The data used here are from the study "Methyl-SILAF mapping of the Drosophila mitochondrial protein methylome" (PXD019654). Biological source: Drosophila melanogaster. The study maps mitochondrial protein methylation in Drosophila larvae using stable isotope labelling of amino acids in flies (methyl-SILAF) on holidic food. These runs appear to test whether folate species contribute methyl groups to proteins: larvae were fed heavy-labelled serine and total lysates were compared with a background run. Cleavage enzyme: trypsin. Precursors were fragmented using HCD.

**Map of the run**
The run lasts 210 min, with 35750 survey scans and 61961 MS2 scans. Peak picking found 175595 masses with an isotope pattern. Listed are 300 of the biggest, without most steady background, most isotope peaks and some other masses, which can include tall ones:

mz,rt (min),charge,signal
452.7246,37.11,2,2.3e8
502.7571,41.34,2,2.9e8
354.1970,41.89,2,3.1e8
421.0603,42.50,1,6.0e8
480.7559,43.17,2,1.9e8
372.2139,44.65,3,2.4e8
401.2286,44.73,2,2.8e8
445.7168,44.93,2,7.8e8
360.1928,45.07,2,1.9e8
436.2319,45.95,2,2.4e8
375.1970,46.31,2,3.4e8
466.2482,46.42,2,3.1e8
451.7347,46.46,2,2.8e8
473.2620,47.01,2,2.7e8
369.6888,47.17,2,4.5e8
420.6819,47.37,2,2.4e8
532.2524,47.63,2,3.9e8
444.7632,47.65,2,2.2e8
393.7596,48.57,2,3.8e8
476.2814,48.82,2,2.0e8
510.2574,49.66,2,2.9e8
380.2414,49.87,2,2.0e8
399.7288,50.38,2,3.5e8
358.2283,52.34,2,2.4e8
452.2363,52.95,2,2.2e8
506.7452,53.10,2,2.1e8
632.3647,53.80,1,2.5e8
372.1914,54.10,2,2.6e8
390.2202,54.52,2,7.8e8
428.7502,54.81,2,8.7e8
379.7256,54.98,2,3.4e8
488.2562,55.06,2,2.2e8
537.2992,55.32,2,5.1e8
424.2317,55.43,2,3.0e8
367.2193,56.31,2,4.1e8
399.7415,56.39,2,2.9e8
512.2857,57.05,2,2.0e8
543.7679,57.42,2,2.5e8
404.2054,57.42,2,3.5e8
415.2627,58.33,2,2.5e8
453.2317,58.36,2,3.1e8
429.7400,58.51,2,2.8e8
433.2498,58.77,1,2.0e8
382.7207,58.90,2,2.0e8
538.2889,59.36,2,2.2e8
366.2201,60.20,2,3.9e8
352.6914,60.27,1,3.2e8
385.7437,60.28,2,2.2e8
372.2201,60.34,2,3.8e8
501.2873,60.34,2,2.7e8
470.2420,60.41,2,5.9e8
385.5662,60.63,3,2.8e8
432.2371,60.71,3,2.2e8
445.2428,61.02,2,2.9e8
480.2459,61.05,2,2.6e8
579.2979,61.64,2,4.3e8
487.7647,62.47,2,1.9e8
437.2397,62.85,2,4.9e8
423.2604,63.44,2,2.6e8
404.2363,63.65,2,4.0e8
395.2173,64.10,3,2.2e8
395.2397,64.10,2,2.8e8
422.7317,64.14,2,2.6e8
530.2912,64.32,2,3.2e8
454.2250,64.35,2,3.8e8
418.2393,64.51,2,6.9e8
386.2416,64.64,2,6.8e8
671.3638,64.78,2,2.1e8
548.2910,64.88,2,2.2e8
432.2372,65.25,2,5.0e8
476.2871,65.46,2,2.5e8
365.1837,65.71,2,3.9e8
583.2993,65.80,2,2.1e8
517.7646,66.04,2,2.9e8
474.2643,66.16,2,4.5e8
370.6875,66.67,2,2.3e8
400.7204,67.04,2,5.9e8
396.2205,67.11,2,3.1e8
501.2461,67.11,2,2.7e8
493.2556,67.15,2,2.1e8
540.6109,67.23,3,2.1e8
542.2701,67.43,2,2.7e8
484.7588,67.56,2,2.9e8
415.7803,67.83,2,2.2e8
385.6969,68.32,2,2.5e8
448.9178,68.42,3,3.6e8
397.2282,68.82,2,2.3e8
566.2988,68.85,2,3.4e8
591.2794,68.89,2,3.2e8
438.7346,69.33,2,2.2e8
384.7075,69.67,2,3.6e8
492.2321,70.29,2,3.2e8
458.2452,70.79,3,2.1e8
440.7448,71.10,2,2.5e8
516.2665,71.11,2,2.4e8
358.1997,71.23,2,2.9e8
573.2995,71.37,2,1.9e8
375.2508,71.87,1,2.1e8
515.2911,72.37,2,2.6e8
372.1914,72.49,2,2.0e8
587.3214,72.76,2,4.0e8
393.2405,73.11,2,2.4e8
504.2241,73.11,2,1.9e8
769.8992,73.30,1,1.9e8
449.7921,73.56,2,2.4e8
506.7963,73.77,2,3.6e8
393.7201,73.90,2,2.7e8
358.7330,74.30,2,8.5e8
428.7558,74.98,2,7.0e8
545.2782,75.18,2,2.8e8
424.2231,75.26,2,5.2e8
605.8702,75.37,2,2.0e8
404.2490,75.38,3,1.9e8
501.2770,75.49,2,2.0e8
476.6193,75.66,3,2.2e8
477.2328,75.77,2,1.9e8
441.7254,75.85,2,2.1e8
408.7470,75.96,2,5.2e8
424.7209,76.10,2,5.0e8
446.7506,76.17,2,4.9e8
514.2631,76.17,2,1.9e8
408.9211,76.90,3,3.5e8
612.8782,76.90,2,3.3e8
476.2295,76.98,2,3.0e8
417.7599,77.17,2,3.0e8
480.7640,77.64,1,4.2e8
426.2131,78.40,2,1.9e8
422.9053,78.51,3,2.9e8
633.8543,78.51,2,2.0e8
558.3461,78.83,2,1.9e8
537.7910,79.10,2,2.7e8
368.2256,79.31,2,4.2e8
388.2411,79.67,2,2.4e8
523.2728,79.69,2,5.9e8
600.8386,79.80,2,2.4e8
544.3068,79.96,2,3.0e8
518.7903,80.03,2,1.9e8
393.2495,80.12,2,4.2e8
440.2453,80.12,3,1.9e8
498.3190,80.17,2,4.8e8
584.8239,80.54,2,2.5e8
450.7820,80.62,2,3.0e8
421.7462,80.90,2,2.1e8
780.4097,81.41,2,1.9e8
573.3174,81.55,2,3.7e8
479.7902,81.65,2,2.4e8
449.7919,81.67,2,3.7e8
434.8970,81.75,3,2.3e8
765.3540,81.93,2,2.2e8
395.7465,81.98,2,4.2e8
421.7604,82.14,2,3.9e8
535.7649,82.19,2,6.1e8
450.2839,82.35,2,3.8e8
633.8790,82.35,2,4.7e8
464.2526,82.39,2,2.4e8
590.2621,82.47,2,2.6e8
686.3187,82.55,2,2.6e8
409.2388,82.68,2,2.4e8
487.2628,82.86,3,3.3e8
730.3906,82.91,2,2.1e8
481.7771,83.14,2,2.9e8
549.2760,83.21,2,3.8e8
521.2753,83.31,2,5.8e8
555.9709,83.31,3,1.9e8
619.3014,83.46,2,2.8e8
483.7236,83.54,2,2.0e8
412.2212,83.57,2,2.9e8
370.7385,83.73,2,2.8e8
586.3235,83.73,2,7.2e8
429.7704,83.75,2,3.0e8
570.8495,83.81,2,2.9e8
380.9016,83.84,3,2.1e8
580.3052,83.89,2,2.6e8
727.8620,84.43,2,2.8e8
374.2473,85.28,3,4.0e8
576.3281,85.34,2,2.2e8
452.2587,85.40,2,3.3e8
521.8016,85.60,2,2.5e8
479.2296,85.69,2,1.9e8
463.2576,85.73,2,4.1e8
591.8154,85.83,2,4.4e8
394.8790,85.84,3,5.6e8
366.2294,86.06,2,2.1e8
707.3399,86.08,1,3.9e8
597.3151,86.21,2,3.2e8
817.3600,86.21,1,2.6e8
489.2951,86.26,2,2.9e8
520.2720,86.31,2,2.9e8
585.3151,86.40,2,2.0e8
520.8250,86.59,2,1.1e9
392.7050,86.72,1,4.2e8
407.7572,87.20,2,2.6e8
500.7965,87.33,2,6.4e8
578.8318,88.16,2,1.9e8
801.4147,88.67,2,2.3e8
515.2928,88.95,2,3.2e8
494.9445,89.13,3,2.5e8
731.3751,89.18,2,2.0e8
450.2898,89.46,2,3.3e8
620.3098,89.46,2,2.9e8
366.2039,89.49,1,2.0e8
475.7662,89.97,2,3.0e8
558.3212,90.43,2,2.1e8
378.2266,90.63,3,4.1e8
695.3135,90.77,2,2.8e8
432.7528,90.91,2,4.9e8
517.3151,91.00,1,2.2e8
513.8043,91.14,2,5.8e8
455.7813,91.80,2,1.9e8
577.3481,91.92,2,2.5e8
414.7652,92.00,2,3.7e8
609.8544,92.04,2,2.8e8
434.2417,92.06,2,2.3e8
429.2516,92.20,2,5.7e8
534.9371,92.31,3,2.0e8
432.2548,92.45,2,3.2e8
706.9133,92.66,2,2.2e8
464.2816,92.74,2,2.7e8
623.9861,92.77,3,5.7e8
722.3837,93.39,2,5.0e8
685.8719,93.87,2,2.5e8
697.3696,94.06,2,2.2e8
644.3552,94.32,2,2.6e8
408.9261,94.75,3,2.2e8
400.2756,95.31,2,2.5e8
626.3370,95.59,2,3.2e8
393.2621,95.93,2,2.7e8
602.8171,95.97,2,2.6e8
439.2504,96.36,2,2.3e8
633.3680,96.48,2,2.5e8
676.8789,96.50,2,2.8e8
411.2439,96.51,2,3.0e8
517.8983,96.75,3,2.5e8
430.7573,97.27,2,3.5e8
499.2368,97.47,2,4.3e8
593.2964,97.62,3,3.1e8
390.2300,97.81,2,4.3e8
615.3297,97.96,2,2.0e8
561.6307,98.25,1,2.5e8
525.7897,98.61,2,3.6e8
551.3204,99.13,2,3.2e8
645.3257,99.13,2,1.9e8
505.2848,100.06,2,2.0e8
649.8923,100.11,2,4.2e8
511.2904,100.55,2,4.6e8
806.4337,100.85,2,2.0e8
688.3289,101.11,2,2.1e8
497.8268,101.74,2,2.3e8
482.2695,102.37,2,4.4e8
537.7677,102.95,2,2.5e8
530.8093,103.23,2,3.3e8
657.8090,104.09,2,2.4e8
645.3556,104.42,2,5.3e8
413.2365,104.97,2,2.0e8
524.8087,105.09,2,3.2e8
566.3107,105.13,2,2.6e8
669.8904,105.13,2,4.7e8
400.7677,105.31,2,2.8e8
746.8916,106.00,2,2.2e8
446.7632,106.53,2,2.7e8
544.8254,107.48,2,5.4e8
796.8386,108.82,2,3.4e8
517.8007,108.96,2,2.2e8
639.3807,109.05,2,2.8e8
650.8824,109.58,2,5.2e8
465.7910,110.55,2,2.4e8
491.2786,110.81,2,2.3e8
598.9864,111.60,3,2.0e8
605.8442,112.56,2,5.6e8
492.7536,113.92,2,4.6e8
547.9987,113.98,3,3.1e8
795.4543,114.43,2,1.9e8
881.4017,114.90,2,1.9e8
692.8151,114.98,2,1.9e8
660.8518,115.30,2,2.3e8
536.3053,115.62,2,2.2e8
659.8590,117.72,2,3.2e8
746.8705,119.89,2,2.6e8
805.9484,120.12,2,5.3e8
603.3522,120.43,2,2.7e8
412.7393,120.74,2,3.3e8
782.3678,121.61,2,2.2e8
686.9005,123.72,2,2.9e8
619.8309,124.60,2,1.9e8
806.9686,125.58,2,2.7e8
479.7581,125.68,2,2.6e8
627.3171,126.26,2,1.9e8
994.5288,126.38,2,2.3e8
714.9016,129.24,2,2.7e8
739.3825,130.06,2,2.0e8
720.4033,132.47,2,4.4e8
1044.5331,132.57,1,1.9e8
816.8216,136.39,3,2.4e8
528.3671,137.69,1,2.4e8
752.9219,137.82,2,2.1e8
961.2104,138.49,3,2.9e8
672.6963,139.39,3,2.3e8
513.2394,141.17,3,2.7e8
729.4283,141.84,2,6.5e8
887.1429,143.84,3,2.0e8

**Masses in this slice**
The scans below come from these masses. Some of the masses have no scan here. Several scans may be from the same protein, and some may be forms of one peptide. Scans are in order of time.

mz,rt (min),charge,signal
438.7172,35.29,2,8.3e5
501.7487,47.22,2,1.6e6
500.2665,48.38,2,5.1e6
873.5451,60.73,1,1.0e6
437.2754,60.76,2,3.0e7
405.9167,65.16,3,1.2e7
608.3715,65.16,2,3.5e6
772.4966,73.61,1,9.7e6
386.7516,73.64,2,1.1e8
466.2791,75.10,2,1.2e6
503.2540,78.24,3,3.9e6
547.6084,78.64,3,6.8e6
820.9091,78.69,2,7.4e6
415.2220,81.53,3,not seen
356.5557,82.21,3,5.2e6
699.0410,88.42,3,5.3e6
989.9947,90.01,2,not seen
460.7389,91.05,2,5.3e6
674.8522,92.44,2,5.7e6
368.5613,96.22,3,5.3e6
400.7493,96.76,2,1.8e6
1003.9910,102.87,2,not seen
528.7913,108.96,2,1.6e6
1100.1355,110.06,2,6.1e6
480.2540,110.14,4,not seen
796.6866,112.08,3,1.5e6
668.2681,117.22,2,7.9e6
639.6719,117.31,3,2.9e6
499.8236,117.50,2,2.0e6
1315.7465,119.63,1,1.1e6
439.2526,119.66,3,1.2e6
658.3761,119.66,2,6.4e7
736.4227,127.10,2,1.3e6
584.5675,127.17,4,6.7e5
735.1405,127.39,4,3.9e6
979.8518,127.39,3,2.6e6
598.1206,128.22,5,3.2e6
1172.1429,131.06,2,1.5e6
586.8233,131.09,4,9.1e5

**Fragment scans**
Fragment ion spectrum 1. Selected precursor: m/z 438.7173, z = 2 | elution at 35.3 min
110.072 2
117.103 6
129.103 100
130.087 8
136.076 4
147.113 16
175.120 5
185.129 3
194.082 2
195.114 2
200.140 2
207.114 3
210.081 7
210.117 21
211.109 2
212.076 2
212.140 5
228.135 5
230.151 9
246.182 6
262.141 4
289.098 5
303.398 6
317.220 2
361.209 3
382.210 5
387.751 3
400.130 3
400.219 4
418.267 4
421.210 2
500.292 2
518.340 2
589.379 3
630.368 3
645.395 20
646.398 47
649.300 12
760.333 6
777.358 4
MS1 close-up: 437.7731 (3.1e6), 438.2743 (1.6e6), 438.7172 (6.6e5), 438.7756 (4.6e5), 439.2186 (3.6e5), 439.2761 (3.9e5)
Annotation:
  147.11 y1
  262.14 y2
  361.21 y3
  649.30 y5
  777.36 y6
  228.14 b2
  129.10 y1-H2O
  130.09 y1-NH3
  760.33 y6-NH3
  211.11 b2-NH3
  200.14 a2
Proposed peptides: {"VQC[Carbamidomethyl]QVDK": "very high, 99%"}
From: dihydrolipoyllysine-residue acetyltransferase (Dlat, Q9VM14)

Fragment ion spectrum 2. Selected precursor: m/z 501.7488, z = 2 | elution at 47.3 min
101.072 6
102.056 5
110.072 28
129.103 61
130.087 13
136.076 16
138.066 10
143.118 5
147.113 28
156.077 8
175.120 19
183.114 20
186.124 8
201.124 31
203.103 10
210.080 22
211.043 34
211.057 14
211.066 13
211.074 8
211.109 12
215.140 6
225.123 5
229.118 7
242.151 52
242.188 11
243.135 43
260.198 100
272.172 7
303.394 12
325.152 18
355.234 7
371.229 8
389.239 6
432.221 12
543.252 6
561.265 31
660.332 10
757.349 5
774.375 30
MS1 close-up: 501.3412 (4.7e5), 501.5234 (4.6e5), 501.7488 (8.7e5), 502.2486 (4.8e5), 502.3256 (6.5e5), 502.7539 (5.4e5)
Annotation:
  175.12 y1
  432.22 y3
  561.27 y4
  660.33 y5
  774.38 y6
  229.12 b2
  543.25 y4-H2O
  757.35 y6-NH3
  211.11 b2-H2O
  325.15 b3-H2O
  102.06 a1
  201.12 a2
  101.07 immonium Q
Proposed peptides: {"EVNVEQER": "very high, 99%"}
From: alpha-glucosidase (Mal-A5, Q5U124)

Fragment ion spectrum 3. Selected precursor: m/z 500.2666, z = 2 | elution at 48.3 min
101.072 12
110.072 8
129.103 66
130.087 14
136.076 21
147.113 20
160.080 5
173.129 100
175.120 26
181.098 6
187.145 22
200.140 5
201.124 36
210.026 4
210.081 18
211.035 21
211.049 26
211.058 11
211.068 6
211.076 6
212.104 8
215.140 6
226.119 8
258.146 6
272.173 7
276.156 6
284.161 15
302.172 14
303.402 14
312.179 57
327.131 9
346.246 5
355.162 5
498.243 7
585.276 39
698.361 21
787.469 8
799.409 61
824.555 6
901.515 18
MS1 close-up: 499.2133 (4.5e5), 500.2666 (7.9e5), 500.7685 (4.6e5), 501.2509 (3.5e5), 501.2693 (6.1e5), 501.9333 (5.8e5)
Annotation:
  175.12 y1
  312.18 y2
  498.24 y4
  585.28 y5
  698.36 y6
  799.41 y7
  201.12 b2
  302.17 b3
  284.16 b3-H2O
  173.13 a2
  187.15 int. TL-CO
  215.14 int. TL
  110.07 immonium H
Proposed peptides: {"TVTLSADHR": "very high, 99%"}
From: dihydrolipoyllysine-residue acetyltransferase (Dlat, Q9VM14)

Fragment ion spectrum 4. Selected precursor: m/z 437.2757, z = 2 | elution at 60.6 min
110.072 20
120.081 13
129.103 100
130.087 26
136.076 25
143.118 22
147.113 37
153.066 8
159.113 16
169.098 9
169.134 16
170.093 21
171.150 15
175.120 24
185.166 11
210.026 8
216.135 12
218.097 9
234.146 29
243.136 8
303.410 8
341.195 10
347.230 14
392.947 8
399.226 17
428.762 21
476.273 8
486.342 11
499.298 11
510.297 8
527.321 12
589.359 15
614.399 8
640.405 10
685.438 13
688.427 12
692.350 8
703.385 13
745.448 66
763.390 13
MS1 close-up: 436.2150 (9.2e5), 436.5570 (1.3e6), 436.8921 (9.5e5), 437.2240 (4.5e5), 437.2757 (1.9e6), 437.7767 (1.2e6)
Annotation:
  147.11 y1
  234.15 y2
  347.23 y3
  476.27 y4
  589.36 y5
  688.43 y6
  745.45 y7
  527.32 b5
  640.41 b6
  129.10 y1-H2O
  130.09 y1-NH3
  216.14 y2-H2O
  169.10 b2-NH3
  510.30 b5-NH3
  428.76 precursor-NH3++
  399.23 int. GVLE
Proposed peptides: {"KGVLEISK": "very high, 99%"}
From: dihydrolipoyllysine-residue acetyltransferase (Dlat, Q9VM14)

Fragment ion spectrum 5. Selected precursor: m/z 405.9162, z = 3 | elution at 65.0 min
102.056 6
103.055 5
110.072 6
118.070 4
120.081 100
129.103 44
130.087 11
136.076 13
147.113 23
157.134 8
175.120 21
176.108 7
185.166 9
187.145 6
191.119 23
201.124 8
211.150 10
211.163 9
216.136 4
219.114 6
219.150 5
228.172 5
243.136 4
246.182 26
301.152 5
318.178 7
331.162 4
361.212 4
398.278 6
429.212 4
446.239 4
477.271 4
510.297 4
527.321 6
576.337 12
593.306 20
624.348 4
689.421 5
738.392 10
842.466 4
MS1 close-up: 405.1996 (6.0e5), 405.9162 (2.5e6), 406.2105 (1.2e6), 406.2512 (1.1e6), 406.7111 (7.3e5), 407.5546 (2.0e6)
Compared with scan 4, this peptide measures about 342.19 Da heavier. Shared peaks include that scan's b5 and y1. Moved by the same mass: scan 4's y2 to 576.34 (y5 here), y3 to 689.42 (y6 here).
Annotation:
  147.11 y1
  246.18 y2
  361.21 y3
  576.34 y5
  689.42 y6
  398.28 b4
  527.32 b5
  129.10 y1-H2O
  130.09 y1-NH3
  228.17 y2-H2O
  510.30 b5-NH3
  477.27 b9-NH3++
  331.16 int. SKD
  102.06 immonium E
Proposed peptides: {"KGVLEISKDVK": "very high, 99%"}
From: dihydrolipoyllysine-residue acetyltransferase (Dlat, Q9VM14)

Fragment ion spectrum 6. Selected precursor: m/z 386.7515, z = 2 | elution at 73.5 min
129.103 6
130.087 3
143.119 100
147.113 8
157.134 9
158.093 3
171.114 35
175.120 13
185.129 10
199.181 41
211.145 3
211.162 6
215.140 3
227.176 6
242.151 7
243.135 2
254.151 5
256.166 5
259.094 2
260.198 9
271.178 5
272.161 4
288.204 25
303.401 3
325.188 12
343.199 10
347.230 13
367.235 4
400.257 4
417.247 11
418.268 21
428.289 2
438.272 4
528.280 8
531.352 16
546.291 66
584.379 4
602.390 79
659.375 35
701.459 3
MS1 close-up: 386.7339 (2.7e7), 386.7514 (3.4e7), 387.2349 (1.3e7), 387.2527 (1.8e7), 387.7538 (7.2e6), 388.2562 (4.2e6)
Annotation:
  147.11 y1
  260.20 y2
  347.23 y3
  418.27 y4
  531.35 y5
  602.39 y6
  701.46 y7
  171.11 b2
  242.15 b3
  129.10 y1-H2O
  130.09 y1-NH3
  400.26 y4-H2O
  584.38 y6-H2O
  143.12 a2
  157.13 int. AI-CO
  185.13 int. AI
  254.15 int. IAS-H2O
  256.17 int. AIA
  272.16 int. IAS
  343.20 int. AIAS
Proposed peptides: {"AVAIASLK": "very high, 99%"}
From: dihydrolipoyllysine-residue acetyltransferase (Dlat, Q9VM14)

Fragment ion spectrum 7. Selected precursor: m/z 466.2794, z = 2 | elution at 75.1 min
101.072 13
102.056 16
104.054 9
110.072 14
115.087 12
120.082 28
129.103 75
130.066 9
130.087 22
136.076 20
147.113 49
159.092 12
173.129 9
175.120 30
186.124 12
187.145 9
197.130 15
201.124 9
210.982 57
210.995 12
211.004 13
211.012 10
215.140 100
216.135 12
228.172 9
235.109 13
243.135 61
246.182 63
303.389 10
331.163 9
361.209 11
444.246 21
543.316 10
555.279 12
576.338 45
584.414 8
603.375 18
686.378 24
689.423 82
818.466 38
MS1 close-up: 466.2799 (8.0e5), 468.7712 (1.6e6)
Compared with scan 5, the neutral mass is about 284.18 Da lighter. Shared peaks include scan 5's y1, y2, y3, y5 and y6. Shifted by that mass: scan 5's b5 to 243.14 (b2 here).
Annotation:
  147.11 y1
  246.18 y2
  361.21 y3
  576.34 y5
  689.42 y6
  818.47 y7
  243.14 b2
  686.38 b6
  129.10 y1-H2O
  130.09 y1-NH3
  228.17 y2-H2O
  215.14 a2
  173.13 int. IS-CO
  201.12 int. IS
  216.14 int. SK
  331.16 int. SKD
  444.25 int. ISKD
  102.06 immonium E
Proposed peptides: {"LEISKDVK": "very high, 99%"}
From: dihydrolipoyllysine-residue acetyltransferase (Dlat, Q9VM14)

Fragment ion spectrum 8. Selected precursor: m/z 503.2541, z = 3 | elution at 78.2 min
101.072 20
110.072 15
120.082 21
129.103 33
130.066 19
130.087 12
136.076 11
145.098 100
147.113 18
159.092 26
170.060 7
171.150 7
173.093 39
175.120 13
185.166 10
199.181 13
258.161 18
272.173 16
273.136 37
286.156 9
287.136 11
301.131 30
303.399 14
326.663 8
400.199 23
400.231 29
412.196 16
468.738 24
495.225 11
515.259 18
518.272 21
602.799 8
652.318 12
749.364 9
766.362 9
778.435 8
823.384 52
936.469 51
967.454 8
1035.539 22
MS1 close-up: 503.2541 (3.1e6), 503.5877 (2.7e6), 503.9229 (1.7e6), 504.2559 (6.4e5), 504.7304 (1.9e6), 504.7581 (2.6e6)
Annotation:
  175.12 y1
  272.17 y2
  400.23 y3
  515.26 y4
  652.32 y5
  326.66 y5++
  766.36 y6
  823.38 y7
  412.20 y7++
  936.47 y8
  468.74 y8++
  1035.54 y9
  518.27 y9++
  173.09 b2
  287.14 b3
  602.80 y10-NH3++
  145.10 a2
  258.16 int. WV-CO
  273.14 int. NW-CO
  286.16 int. WV
  301.13 int. NW
  400.20 int. NWV
  101.07 immonium Q
  110.07 immonium H
  159.09 immonium W
Proposed peptides: {"TANWVLGNHDQPR": "very high, 99%"}
From: alpha-glucosidase (Mal-A5, Q5U124)

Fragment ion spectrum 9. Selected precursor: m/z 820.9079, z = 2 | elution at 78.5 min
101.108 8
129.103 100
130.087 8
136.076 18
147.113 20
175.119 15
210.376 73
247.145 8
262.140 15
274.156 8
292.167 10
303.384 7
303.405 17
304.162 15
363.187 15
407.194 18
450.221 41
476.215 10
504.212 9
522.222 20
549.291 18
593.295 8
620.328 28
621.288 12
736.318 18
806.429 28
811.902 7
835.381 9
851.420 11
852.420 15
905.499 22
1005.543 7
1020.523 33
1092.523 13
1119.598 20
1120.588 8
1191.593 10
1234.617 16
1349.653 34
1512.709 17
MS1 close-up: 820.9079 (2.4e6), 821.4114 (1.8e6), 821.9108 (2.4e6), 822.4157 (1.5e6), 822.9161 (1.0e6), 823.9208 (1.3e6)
Annotation:
  147.11 y1
  262.14 y2
  363.19 y3
  450.22 y4
  549.29 y5
  620.33 y6
  806.43 y8
  905.50 y9
  1020.52 y10
  1119.60 y11
  1234.62 y12
  1349.65 y13
  1512.71 y14
  292.17 b2
  407.19 b3
  522.22 b4
  621.29 b5
  736.32 b6
  835.38 b7
  1092.52 b10
  1191.59 b11
  129.10 y1-H2O
  130.09 y1-NH3
  274.16 b2-H2O
  504.21 b4-H2O
  101.11 a1
  593.30 a5
  811.90 precursor-H2O++
  136.08 immonium Y
Proposed peptides: {"KYDDVDVSVAVSTDK": "very high, 99%"}
From: dihydrolipoyllysine-residue acetyltransferase (Dlat, Q9VM14)

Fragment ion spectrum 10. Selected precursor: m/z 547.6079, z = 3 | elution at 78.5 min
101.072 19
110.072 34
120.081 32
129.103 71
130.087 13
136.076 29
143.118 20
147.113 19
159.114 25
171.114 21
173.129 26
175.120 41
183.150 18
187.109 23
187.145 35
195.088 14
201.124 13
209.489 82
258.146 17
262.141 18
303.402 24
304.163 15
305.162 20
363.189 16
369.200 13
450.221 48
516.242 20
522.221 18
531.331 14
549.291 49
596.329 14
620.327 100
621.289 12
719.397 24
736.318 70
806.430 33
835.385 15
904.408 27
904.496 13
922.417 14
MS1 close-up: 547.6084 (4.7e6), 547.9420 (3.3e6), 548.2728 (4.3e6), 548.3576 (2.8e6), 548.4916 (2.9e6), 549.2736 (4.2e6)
Same neutral mass as scan 9, at another charge and at about the same time. The peaks in common include that scan's b7, y1, y2, y3, y4, y5, y6 and y8.
Annotation:
  147.11 y1
  262.14 y2
  363.19 y3
  450.22 y4
  549.29 y5
  620.33 y6
  719.40 y7
  806.43 y8
  522.22 b4
  621.29 b5
  736.32 b6
  835.39 b7
  922.42 b8
  129.10 y1-H2O
  130.09 y1-NH3
  904.41 b8-H2O
  143.12 int. VA-CO
  159.11 int. VS-CO
  171.11 int. VA
  187.11 int. VS
  258.15 int. SVA
  136.08 immonium Y
Proposed peptides: {"KYDDVDVSVAVSTDK": "very high, 99%"}
From: dihydrolipoyllysine-residue acetyltransferase (Dlat, Q9VM14)

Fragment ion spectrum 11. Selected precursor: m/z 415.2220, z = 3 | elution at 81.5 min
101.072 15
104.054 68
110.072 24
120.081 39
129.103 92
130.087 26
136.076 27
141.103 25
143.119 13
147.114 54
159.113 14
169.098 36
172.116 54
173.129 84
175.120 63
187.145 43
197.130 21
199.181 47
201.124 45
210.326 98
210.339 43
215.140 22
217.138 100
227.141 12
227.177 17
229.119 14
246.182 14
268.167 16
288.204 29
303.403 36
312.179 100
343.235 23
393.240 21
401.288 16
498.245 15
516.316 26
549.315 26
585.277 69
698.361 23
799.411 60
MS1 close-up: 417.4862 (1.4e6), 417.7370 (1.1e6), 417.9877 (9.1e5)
Against scan 3, the neutral mass is about 244.13 Da heavier. Recurring here: scan 3's y1, y2, y4, y5, y6 and y7.
Annotation:
  175.12 y1
  312.18 y2
  498.25 y4
  585.28 y5
  698.36 y6
  799.41 y7
  217.14 a2
  104.05 immonium M
  110.07 immonium H
Proposed peptides: {"MLTVTLSADHR": "very high, 99%"}
From: dihydrolipoyllysine-residue acetyltransferase (Dlat, Q9VM14)

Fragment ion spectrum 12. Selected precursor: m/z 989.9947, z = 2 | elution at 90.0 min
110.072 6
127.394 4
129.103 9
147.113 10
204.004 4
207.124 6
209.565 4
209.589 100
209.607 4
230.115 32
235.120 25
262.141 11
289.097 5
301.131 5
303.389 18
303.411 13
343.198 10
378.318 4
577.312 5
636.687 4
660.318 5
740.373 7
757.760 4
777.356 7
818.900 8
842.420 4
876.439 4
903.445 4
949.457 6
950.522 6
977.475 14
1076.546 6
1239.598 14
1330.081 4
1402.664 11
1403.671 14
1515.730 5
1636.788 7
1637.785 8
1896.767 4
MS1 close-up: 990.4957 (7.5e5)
Relative to scan 1, this peptide measures about 1102.55 Da heavier. Shared peaks include scan 1's y1, y2 and y6.
Annotation:
  147.11 y1
  262.14 y2
  777.36 y6
  876.44 y7
  977.48 y8
  1076.55 y9
  1239.60 y10
  1402.66 y11
  1636.79 y13
  818.90 y13++
  230.12 b2
  343.20 b3
  577.31 b5
  740.37 b6
  903.45 b7
  129.10 y1-H2O
  660.32 int. PHYYV
  110.07 immonium H
  1403.67 y11 iso1
  1637.79 y13 iso1
Proposed peptides: {"TQLPHYYVTVQC[Carbamidomethyl]QVDK": "very high, 99%"}
From: dihydrolipoyllysine-residue acetyltransferase (Dlat, Q9VM14)

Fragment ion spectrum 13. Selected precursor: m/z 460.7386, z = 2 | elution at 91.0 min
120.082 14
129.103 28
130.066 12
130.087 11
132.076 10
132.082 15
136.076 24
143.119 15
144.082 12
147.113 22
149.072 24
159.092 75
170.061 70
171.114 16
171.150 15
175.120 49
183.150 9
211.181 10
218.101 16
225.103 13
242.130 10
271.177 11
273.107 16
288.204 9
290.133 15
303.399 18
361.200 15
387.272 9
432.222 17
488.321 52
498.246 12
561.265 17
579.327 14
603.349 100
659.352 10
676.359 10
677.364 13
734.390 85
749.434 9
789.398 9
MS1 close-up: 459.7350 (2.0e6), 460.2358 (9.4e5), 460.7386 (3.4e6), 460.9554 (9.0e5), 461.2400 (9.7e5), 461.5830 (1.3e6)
Annotation:
  175.12 y1
  288.20 y2
  387.27 y3
  488.32 y4
  603.35 y5
  734.39 y6
  271.18 y2-NH3
  290.13 a2
  159.09 immonium W
Proposed peptides: {"WMDTVIR": "very high, 99%"}
From: dihydrolipoyllysine-residue acetyltransferase (Dlat, Q9VM14)

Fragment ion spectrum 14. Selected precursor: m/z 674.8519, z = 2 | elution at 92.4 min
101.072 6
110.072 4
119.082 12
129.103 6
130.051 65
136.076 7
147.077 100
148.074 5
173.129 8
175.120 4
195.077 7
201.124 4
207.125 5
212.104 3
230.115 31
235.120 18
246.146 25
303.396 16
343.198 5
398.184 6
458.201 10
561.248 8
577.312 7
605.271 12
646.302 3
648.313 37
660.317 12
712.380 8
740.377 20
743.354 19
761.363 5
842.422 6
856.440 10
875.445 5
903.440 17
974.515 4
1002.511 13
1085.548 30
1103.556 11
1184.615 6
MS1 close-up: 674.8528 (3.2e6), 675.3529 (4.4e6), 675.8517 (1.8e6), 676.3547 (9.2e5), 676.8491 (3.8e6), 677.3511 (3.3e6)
Against scan 12, the neutral mass is about 630.29 Da lighter. Recurring here: that scan's b2, b3, b5, b6 and b7. Moved by the same mass: that scan's y7 to 246.15 (y2 here).
Annotation:
  147.08 y1
  246.15 y2
  230.12 b2
  343.20 b3
  577.31 b5
  740.38 b6
  903.44 b7
  1002.51 b8
  1103.56 b9
  130.05 y1-NH3
  212.10 b2-H2O
  1085.55 b9-H2O
  1184.62 b10-H2O
  712.38 a6
  875.45 a7
  974.52 a8
  173.13 int. VT-CO
  201.12 int. VT
  207.13 int. PH-CO
  235.12 int. PH
  398.18 int. PHY
  561.25 int. PHYY
  660.32 int. PHYYV
  761.36 int. PHYYVT
  101.07 immonium Q
  110.07 immonium H
  136.08 immonium Y
Proposed peptides: {"TQLPHYYVTVQ": "very high, 99%"}
From: dihydrolipoyllysine-residue acetyltransferase (Dlat, Q9VM14)

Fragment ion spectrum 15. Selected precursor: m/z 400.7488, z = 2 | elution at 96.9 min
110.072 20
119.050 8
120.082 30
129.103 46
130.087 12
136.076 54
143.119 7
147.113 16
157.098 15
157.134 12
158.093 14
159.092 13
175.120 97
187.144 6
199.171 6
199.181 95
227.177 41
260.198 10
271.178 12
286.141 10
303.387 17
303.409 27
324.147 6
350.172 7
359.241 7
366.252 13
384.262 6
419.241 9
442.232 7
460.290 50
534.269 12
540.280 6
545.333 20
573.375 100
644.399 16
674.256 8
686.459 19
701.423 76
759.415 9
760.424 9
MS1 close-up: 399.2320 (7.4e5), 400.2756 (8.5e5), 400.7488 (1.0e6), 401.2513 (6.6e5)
Annotation:
  147.11 y1
  260.20 y2
  545.33 y5
  644.40 y6
  701.42 y7
  157.10 b2
  130.09 y1-NH3
  129.10 a2
  286.14 int. GDL
Proposed peptides: {"VGVGDLLK": "very high, 99%"}
From: carboxylesterase (alpha-Est1, Q9VIC3)
Another precursor seems to contribute: LLITAIR [z=2] - y1 175.12, b2 227.18, y3 359.24, y4 460.29, y5 573.38, y6 686.46

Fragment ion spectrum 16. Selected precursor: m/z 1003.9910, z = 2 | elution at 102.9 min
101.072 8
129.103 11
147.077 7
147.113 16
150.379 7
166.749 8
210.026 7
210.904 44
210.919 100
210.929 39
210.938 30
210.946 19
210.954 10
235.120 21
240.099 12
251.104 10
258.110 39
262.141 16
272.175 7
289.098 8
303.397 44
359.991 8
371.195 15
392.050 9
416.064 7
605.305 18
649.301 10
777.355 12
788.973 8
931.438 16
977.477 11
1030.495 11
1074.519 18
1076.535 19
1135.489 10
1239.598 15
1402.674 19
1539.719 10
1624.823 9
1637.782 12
Relative to scan 12, the neutral mass is about 27.99 Da heavier. Recurring here: that scan's y1, y2, y6, y8, y9, y10 and y11. Shifted by that mass: that scan's b2 to 258.11, b3 to 371.20, b5 to 605.31, b7 to 931.44.
Annotation:
  147.11 y1
  262.14 y2
  649.30 y5
  777.36 y6
  977.48 y8
  1076.54 y9
  1239.60 y10
  1402.67 y11
  1539.72 y12
  258.11 b2
  371.20 b3
  605.31 b5
  931.44 b7
  1030.50 b8
  129.10 y1-H2O
  240.10 b2-H2O
  101.07 immonium Q
Proposed peptides: {"[Formyl]-TQLPHYYVTVQC[Carbamidomethyl]QVDK": "moderate, 80%"}
From: dihydrolipoyllysine-residue acetyltransferase (Dlat, Q9VM14), if the peptide is right

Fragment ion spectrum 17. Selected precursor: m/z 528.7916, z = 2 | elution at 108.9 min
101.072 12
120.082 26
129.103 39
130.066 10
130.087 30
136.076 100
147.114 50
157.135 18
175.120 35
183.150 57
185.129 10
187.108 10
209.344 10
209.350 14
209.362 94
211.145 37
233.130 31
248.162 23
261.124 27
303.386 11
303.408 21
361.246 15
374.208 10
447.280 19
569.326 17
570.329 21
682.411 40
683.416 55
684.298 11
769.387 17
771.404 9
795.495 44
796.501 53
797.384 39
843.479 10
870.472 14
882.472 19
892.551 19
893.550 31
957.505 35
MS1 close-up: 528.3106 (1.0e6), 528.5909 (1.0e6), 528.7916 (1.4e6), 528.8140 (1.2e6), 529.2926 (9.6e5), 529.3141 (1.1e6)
Annotation:
  147.11 y1
  771.40 y6
  870.47 y7
  957.51 y8
  187.11 b2
  684.30 b6
  797.38 b7
  129.10 y1-H2O
  130.09 y1-NH3
  769.39 a7
  120.08 immonium F
Proposed peptides: {"VSVNDFIIK, carrying a sodium ion in place of a proton (+21.982 Da) at an undetermined site": "high, 90%"}
From: dihydrolipoyllysine-residue acetyltransferase (Dlat, Q9VM14)

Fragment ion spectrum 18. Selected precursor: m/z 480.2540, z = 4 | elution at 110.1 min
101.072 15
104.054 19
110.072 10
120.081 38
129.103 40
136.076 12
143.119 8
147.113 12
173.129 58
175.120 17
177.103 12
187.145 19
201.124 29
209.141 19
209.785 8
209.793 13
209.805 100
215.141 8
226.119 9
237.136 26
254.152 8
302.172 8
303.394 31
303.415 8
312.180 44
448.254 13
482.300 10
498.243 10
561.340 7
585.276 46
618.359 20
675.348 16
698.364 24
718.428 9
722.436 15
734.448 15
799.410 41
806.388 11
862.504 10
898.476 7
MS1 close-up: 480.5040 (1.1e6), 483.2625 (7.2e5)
Against scan 11, the neutral mass is about 674.34 Da heavier. The peaks in common include that scan's y1, y2, y4, y5, y6 and y7.
Annotation:
  175.12 y1
  312.18 y2
  498.24 y4
  585.28 y5
  698.36 y6
  799.41 y7
  898.48 y8
  675.35 b6
  806.39 b7
  177.10 a2
  302.17 int. TVT
  104.05 immonium M
  110.07 immonium H
  120.08 immonium F
Proposed peptides: {"GFKEVNMLTVTLSADHR": "very high, 99%"}
From: dihydrolipoyllysine-residue acetyltransferase (Dlat, Q9VM14)

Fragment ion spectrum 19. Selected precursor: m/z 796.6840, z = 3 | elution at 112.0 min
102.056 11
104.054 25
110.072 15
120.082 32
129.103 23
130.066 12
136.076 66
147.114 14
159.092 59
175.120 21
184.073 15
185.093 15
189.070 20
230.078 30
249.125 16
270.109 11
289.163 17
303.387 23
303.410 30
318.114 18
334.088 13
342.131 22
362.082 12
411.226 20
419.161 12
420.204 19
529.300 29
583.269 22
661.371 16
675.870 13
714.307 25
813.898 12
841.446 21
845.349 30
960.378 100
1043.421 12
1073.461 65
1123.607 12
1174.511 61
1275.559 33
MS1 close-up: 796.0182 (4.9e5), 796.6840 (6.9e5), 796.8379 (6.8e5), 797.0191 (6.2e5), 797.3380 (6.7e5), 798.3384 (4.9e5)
Annotation:
  147.11 y1
  411.23 y3
  661.37 y5
  813.90 y13++
  230.08 b2
  129.10 y1-H2O
  342.13 int. DPE
  102.06 immonium E
  110.07 immonium H
  136.08 immonium Y
  159.09 immonium W
Proposed peptides: {"NDWDNDPEDYGYLQHIYTK at M+2": "moderate, 75%", "NDWDN[Deamidated]DPEDYGYLQHIYTK at M+1": "very low, 10%"}
From: alpha-glucosidase (Mal-A5, Q5U124)

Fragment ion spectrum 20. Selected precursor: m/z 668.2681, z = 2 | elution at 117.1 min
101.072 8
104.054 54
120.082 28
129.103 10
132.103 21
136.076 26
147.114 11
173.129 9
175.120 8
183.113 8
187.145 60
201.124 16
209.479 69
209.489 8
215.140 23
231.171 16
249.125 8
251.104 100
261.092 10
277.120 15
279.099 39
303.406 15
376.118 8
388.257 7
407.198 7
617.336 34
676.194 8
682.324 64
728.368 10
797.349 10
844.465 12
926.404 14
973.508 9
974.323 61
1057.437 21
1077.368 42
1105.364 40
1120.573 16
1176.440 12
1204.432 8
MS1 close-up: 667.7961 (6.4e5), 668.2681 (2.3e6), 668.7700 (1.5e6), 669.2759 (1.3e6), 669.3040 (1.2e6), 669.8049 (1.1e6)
Annotation:
  132.10 y1
  231.17 y2
  1057.44 y9
  279.10 b2
  676.19 b5
  974.32 b8
  1105.36 b9
  1204.43 b10
  261.09 b2-H2O
  251.10 a2
  1077.37 a9
  1176.44 a10
  104.05 immonium M
  136.08 immonium Y
Proposed peptides: {"DYMEDPSNMVL with a sodium ion in place of a proton (+21.982 Da) (unlocalised)": "high, 90%"}
From: dihydrolipoyllysine-residue acetyltransferase (Dlat, Q9VM14)

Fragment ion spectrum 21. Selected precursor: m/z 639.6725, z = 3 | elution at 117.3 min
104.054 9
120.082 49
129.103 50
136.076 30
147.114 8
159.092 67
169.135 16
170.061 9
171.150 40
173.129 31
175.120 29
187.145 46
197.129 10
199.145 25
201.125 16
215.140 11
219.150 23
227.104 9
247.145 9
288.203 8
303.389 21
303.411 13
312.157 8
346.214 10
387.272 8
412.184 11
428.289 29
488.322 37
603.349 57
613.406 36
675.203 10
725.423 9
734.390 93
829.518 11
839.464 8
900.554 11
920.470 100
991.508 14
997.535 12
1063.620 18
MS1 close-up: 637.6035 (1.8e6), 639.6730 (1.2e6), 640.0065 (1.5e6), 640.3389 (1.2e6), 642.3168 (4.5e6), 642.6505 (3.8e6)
Relative to scan 13, the neutral mass is about 996.53 Da heavier. Recurring here: that scan's y1, y2, y3, y4, y5 and y6.
Annotation:
  175.12 y1
  288.20 y2
  387.27 y3
  488.32 y4
  603.35 y5
  734.39 y6
  920.47 y7
  991.51 y8
  201.13 b2
  428.29 b4
  725.42 b7
  839.46 b8
  997.54 b10
  173.13 a2
  169.14 int. VP-CO
  197.13 int. VP
  227.10 int. PE
  412.18 int. PEAN
  104.05 immonium M
  159.09 immonium W
Proposed peptides: {"SLKVPEANSAWMDTVIR": "very high, 99%"}
From: dihydrolipoyllysine-residue acetyltransferase (Dlat, Q9VM14)

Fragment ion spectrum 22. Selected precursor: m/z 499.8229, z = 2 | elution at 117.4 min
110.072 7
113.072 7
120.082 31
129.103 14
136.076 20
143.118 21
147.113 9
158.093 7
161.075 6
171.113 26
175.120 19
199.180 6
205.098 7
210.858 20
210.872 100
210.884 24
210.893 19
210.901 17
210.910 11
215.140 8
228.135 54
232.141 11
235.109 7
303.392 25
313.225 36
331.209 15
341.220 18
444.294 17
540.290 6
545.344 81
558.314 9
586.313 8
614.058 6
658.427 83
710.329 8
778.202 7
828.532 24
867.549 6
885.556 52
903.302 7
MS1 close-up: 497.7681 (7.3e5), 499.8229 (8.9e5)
Annotation:
  175.12 y1
  232.14 y2
  331.21 y3
  444.29 y4
  545.34 y5
  658.43 y6
  828.53 y8
  885.56 y9
  171.11 b2
  228.14 b3
  341.22 b4
  158.09 y1-NH3
  867.55 y9-H2O
  143.12 a2
  313.23 a4
  215.14 int. LT
Proposed peptides: {"LGGLLTIVGR": "very high, 99%"}
From: RE01652p (Dmel\CG12171, Q9VNF3)

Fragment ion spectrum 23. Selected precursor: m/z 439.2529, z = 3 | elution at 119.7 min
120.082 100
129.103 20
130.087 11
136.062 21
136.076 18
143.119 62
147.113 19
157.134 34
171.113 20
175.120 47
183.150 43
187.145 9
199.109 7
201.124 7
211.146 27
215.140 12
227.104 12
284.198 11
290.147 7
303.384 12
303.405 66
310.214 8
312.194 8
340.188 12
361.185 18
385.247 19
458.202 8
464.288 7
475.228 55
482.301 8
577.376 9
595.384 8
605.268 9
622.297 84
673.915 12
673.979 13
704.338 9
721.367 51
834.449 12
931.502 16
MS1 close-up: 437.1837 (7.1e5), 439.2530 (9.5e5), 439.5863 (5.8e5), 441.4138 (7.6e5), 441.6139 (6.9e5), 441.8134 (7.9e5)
Annotation:
  175.12 y1
  290.15 y2
  361.19 y3
  475.23 y4
  622.30 y5
  721.37 y6
  834.45 y7
  931.50 y8
  171.11 b2
  284.20 b3
  385.25 b4
  482.30 b5
  595.38 b6
  458.20 y4-NH3
  605.27 y5-NH3
  704.34 y6-NH3
  464.29 b5-H2O
  577.38 b6-H2O
  143.12 a2
  183.15 int. PI-CO
  187.15 int. IT-CO
  199.11 int. TP
  211.15 int. PI
  215.14 int. IT
  310.21 int. PIV
  312.19 int. ITP
  120.08 immonium F
Proposed peptides: {"GLITPIVFNADR": "very high, 99%"}
From: dihydrolipoyllysine-residue acetyltransferase (Dlat, Q9VM14)

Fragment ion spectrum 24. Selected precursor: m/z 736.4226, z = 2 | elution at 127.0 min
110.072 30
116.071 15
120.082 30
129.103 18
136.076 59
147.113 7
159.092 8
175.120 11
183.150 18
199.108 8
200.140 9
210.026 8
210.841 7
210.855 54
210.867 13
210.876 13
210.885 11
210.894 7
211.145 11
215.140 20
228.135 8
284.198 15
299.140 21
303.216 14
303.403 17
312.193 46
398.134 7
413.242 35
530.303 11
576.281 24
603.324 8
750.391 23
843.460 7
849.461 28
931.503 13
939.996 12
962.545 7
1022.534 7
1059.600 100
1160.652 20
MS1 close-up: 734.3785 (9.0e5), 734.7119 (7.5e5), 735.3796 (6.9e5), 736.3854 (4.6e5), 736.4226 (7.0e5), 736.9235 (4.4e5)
Annotation:
  147.11 y1
  303.22 y2
  603.32 y5
  750.39 y6
  849.46 y7
  962.55 y8
  1059.60 y9
  530.30 y9++
  1160.65 y10
  199.11 b2
  312.19 b3
  413.24 b4
  129.10 y1-H2O
  284.20 a3
  183.15 int. PI-CO
  211.15 int. PI
  215.14 int. IT
  120.08 immonium F
Proposed peptides: {"[Formyl]-GLITPIVFNADRK": "high, 90%"}
From: dihydrolipoyllysine-residue acetyltransferase (Dlat, Q9VM14)

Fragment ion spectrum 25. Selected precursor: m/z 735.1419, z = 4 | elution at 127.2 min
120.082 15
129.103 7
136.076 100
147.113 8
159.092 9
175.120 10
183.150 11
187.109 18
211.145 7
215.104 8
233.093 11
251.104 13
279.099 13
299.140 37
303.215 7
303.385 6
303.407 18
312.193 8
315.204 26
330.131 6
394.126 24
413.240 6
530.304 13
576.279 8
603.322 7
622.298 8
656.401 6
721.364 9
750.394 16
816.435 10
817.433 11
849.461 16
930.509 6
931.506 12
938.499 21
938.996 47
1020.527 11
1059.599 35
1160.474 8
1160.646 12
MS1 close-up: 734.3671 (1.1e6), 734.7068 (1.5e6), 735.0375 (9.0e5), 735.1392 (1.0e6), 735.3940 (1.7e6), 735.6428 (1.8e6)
Relative to scan 24, this peptide measures about 1465.71 Da heavier. Shared peaks include scan 24's y1, y2, y5, y6, y7, y9, y9++ and y10.
Annotation:
  147.11 y1
  303.22 y2
  603.32 y5
  750.39 y6
  849.46 y7
  1059.60 y9
  530.30 y9++
  1160.65 y10
  279.10 b2
  394.13 b3
  129.10 y1-H2O
  251.10 a2
  183.15 int. PI-CO
  187.11 int. VS
  211.15 int. PI
  215.10 int. DV
  312.19 int. ITP
  330.13 int. DDV
  120.08 immonium F
  136.08 immonium Y
Proposed peptides: {"YDDVDVSVAVSTDKGLITPIVFNADRK": "high, 90%"}
From: dihydrolipoyllysine-residue acetyltransferase (Dlat, Q9VM14)

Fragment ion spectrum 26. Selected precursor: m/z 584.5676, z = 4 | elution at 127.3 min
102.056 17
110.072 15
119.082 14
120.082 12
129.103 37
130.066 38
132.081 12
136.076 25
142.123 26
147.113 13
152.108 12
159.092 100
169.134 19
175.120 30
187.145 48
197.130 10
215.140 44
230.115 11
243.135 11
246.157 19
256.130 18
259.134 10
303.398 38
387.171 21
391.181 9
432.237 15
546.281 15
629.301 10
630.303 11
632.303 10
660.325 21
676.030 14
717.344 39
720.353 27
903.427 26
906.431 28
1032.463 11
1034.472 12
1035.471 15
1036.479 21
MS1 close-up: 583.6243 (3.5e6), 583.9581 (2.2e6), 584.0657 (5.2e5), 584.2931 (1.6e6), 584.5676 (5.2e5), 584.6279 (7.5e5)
Annotation: no assignments
Proposed peptides: no reliable match

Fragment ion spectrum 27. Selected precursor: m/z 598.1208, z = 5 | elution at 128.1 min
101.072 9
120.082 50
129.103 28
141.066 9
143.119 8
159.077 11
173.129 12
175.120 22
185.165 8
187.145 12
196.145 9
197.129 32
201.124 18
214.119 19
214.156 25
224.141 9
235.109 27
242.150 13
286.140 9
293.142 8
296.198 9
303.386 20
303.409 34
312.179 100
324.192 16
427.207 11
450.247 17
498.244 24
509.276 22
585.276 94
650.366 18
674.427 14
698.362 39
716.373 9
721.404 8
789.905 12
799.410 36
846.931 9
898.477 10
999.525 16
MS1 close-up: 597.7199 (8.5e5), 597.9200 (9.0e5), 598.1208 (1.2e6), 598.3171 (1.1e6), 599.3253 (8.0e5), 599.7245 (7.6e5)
Annotation:
  175.12 y1
  312.18 y2
  427.21 y3
  498.24 y4
  585.28 y5
  293.14 y5++
  698.36 y6
  799.41 y7
  898.48 y8
  999.53 y9
  242.15 b2
  224.14 b2-H2O
  324.19 b3-NH3
  509.28 b5-H2O
  101.07 a1
  214.16 a2
  141.07 int. SA-H2O
  159.08 int. SA
  173.13 int. SL-CO
  201.12 int. SL
  214.12 int. VN
  286.14 int. VAD
  120.08 immonium F
Proposed peptides: {"QLVADPDSLKGFKEVNMLTVTLSADHR at M+2": "high, 85%"}
From: dihydrolipoyllysine-residue acetyltransferase (Dlat, Q9VM14)

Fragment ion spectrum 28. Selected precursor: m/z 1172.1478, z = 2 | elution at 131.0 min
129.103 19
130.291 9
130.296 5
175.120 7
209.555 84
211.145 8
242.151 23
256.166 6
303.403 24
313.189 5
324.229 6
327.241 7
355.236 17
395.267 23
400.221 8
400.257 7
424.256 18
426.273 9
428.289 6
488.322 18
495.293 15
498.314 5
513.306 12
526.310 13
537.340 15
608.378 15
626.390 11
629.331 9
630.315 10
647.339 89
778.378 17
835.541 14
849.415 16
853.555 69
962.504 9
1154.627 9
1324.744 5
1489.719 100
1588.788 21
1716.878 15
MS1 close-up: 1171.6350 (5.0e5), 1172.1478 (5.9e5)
Annotation:
  175.12 y1
  488.32 y4
  1489.72 y13
  1588.79 y14
  1716.88 y15
  242.15 b3
  355.24 b4
  426.27 b5
  513.31 b6
  626.39 b7
  853.56 b9
  495.29 b6-H2O
  608.38 b7-H2O
  835.54 b9-H2O
  327.24 a4
  256.17 int. AIA
  400.26 int. ASLK
  428.29 int. SLKV
Proposed peptides: {"AVAIASLKVPEANSAWMDTVIR at M+1": "high, 90%"}
From: dihydrolipoyllysine-residue acetyltransferase (Dlat, Q9VM14)

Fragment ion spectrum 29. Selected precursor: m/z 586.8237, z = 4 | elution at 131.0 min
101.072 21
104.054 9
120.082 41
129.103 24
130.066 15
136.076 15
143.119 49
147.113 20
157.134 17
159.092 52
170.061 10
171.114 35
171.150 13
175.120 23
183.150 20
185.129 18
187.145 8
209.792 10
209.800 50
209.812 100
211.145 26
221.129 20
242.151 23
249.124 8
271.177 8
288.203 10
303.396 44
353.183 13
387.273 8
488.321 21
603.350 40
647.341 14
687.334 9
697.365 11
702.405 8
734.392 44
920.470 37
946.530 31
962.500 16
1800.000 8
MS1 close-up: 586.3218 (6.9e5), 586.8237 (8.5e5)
Annotation:
  175.12 y1
  288.20 y2
  387.27 y3
  488.32 y4
  603.35 y5
  734.39 y6
  920.47 y7
  171.11 b2
  242.15 b3
  271.18 y2-NH3
  143.12 a2
  104.05 immonium M
  159.09 immonium W
Proposed peptides: {"AVAIASLKVPEANSAWMDTVIR at M+2": "high, 90%"}
From: dihydrolipoyllysine-residue acetyltransferase (Dlat, Q9VM14)

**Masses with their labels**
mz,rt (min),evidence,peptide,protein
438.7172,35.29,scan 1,VQC[Carbamidomethyl]QVDK,Dlat
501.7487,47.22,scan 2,EVNVEQER,Mal-A5
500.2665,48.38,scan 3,TVTLSADHR,Dlat
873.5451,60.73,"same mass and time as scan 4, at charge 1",KGVLEISK,Dlat
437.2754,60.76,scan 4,KGVLEISK,Dlat
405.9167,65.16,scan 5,KGVLEISKDVK,Dlat
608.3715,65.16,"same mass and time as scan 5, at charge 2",KGVLEISKDVK,Dlat
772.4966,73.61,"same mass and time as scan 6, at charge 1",AVAIASLK,Dlat
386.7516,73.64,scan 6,AVAIASLK,Dlat
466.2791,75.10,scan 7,LEISKDVK,Dlat
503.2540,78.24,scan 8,TANWVLGNHDQPR,Mal-A5
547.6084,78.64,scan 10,KYDDVDVSVAVSTDK,Dlat
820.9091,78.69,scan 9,KYDDVDVSVAVSTDK,Dlat
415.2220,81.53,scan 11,MLTVTLSADHR,Dlat
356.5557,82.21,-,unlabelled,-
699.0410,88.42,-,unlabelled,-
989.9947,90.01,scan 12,TQLPHYYVTVQC[Carbamidomethyl]QVDK,Dlat
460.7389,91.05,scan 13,WMDTVIR,Dlat
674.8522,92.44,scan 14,TQLPHYYVTVQ,Dlat
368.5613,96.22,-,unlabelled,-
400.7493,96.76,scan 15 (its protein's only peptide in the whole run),VGVGDLLK,alpha-Est1 (rests on one peptide)
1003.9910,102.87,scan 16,[Formyl]-TQLPHYYVTVQC[Carbamidomethyl]QVDK (uncertain),"Dlat, if the peptide is right"
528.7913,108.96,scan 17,"VSVNDFIIK, carrying a sodium ion in place of a proton (+21.982 Da) at an undetermined site",Dlat
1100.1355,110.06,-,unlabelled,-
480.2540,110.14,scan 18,GFKEVNMLTVTLSADHR,Dlat
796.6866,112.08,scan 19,NDWDNDPEDYGYLQHIYTK at M+2 (uncertain),Mal-A5
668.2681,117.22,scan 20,"DYMEDPSNMVL and a sodium ion in place of a proton (+21.982 Da), position not fixed by the fragments",Dlat
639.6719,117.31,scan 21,SLKVPEANSAWMDTVIR,Dlat
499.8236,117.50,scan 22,LGGLLTIVGR,RE01652p (Q9VNF3)
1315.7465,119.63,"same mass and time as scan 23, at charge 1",GLITPIVFNADR,Dlat
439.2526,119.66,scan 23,GLITPIVFNADR,Dlat
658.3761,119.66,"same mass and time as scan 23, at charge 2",GLITPIVFNADR,Dlat
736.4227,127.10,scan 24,[Formyl]-GLITPIVFNADRK,Dlat
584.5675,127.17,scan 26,unlabelled,-
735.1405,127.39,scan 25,YDDVDVSVAVSTDKGLITPIVFNADRK,Dlat
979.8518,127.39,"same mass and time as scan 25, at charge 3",YDDVDVSVAVSTDKGLITPIVFNADRK,Dlat
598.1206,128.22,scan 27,QLVADPDSLKGFKEVNMLTVTLSADHR at M+2,Dlat
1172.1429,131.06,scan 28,AVAIASLKVPEANSAWMDTVIR at M+1,Dlat
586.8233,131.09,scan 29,AVAIASLKVPEANSAWMDTVIR at M+2,Dlat

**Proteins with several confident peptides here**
- Scans 1, 3, 4, 5, 6, 7, 9, 10, 11, 12, 13, 14, 17, 18, 20, 21, 23, 24, 25, 27, 28 and 29: 20 peptides of dihydrolipoyllysine-residue acetyltransferase (Dlat, Q9VM14). These scans cover residues 304-319, 338-406, 460-486 and 502-512 of its 512 residues. Scan 16 may belong here too.
- Scans 2, 8 and 19: 3 peptides of alpha-glucosidase (Mal-A5, Q5U124). These scans cover residues 263-281, 371-383 and 478-485 of its 630 residues.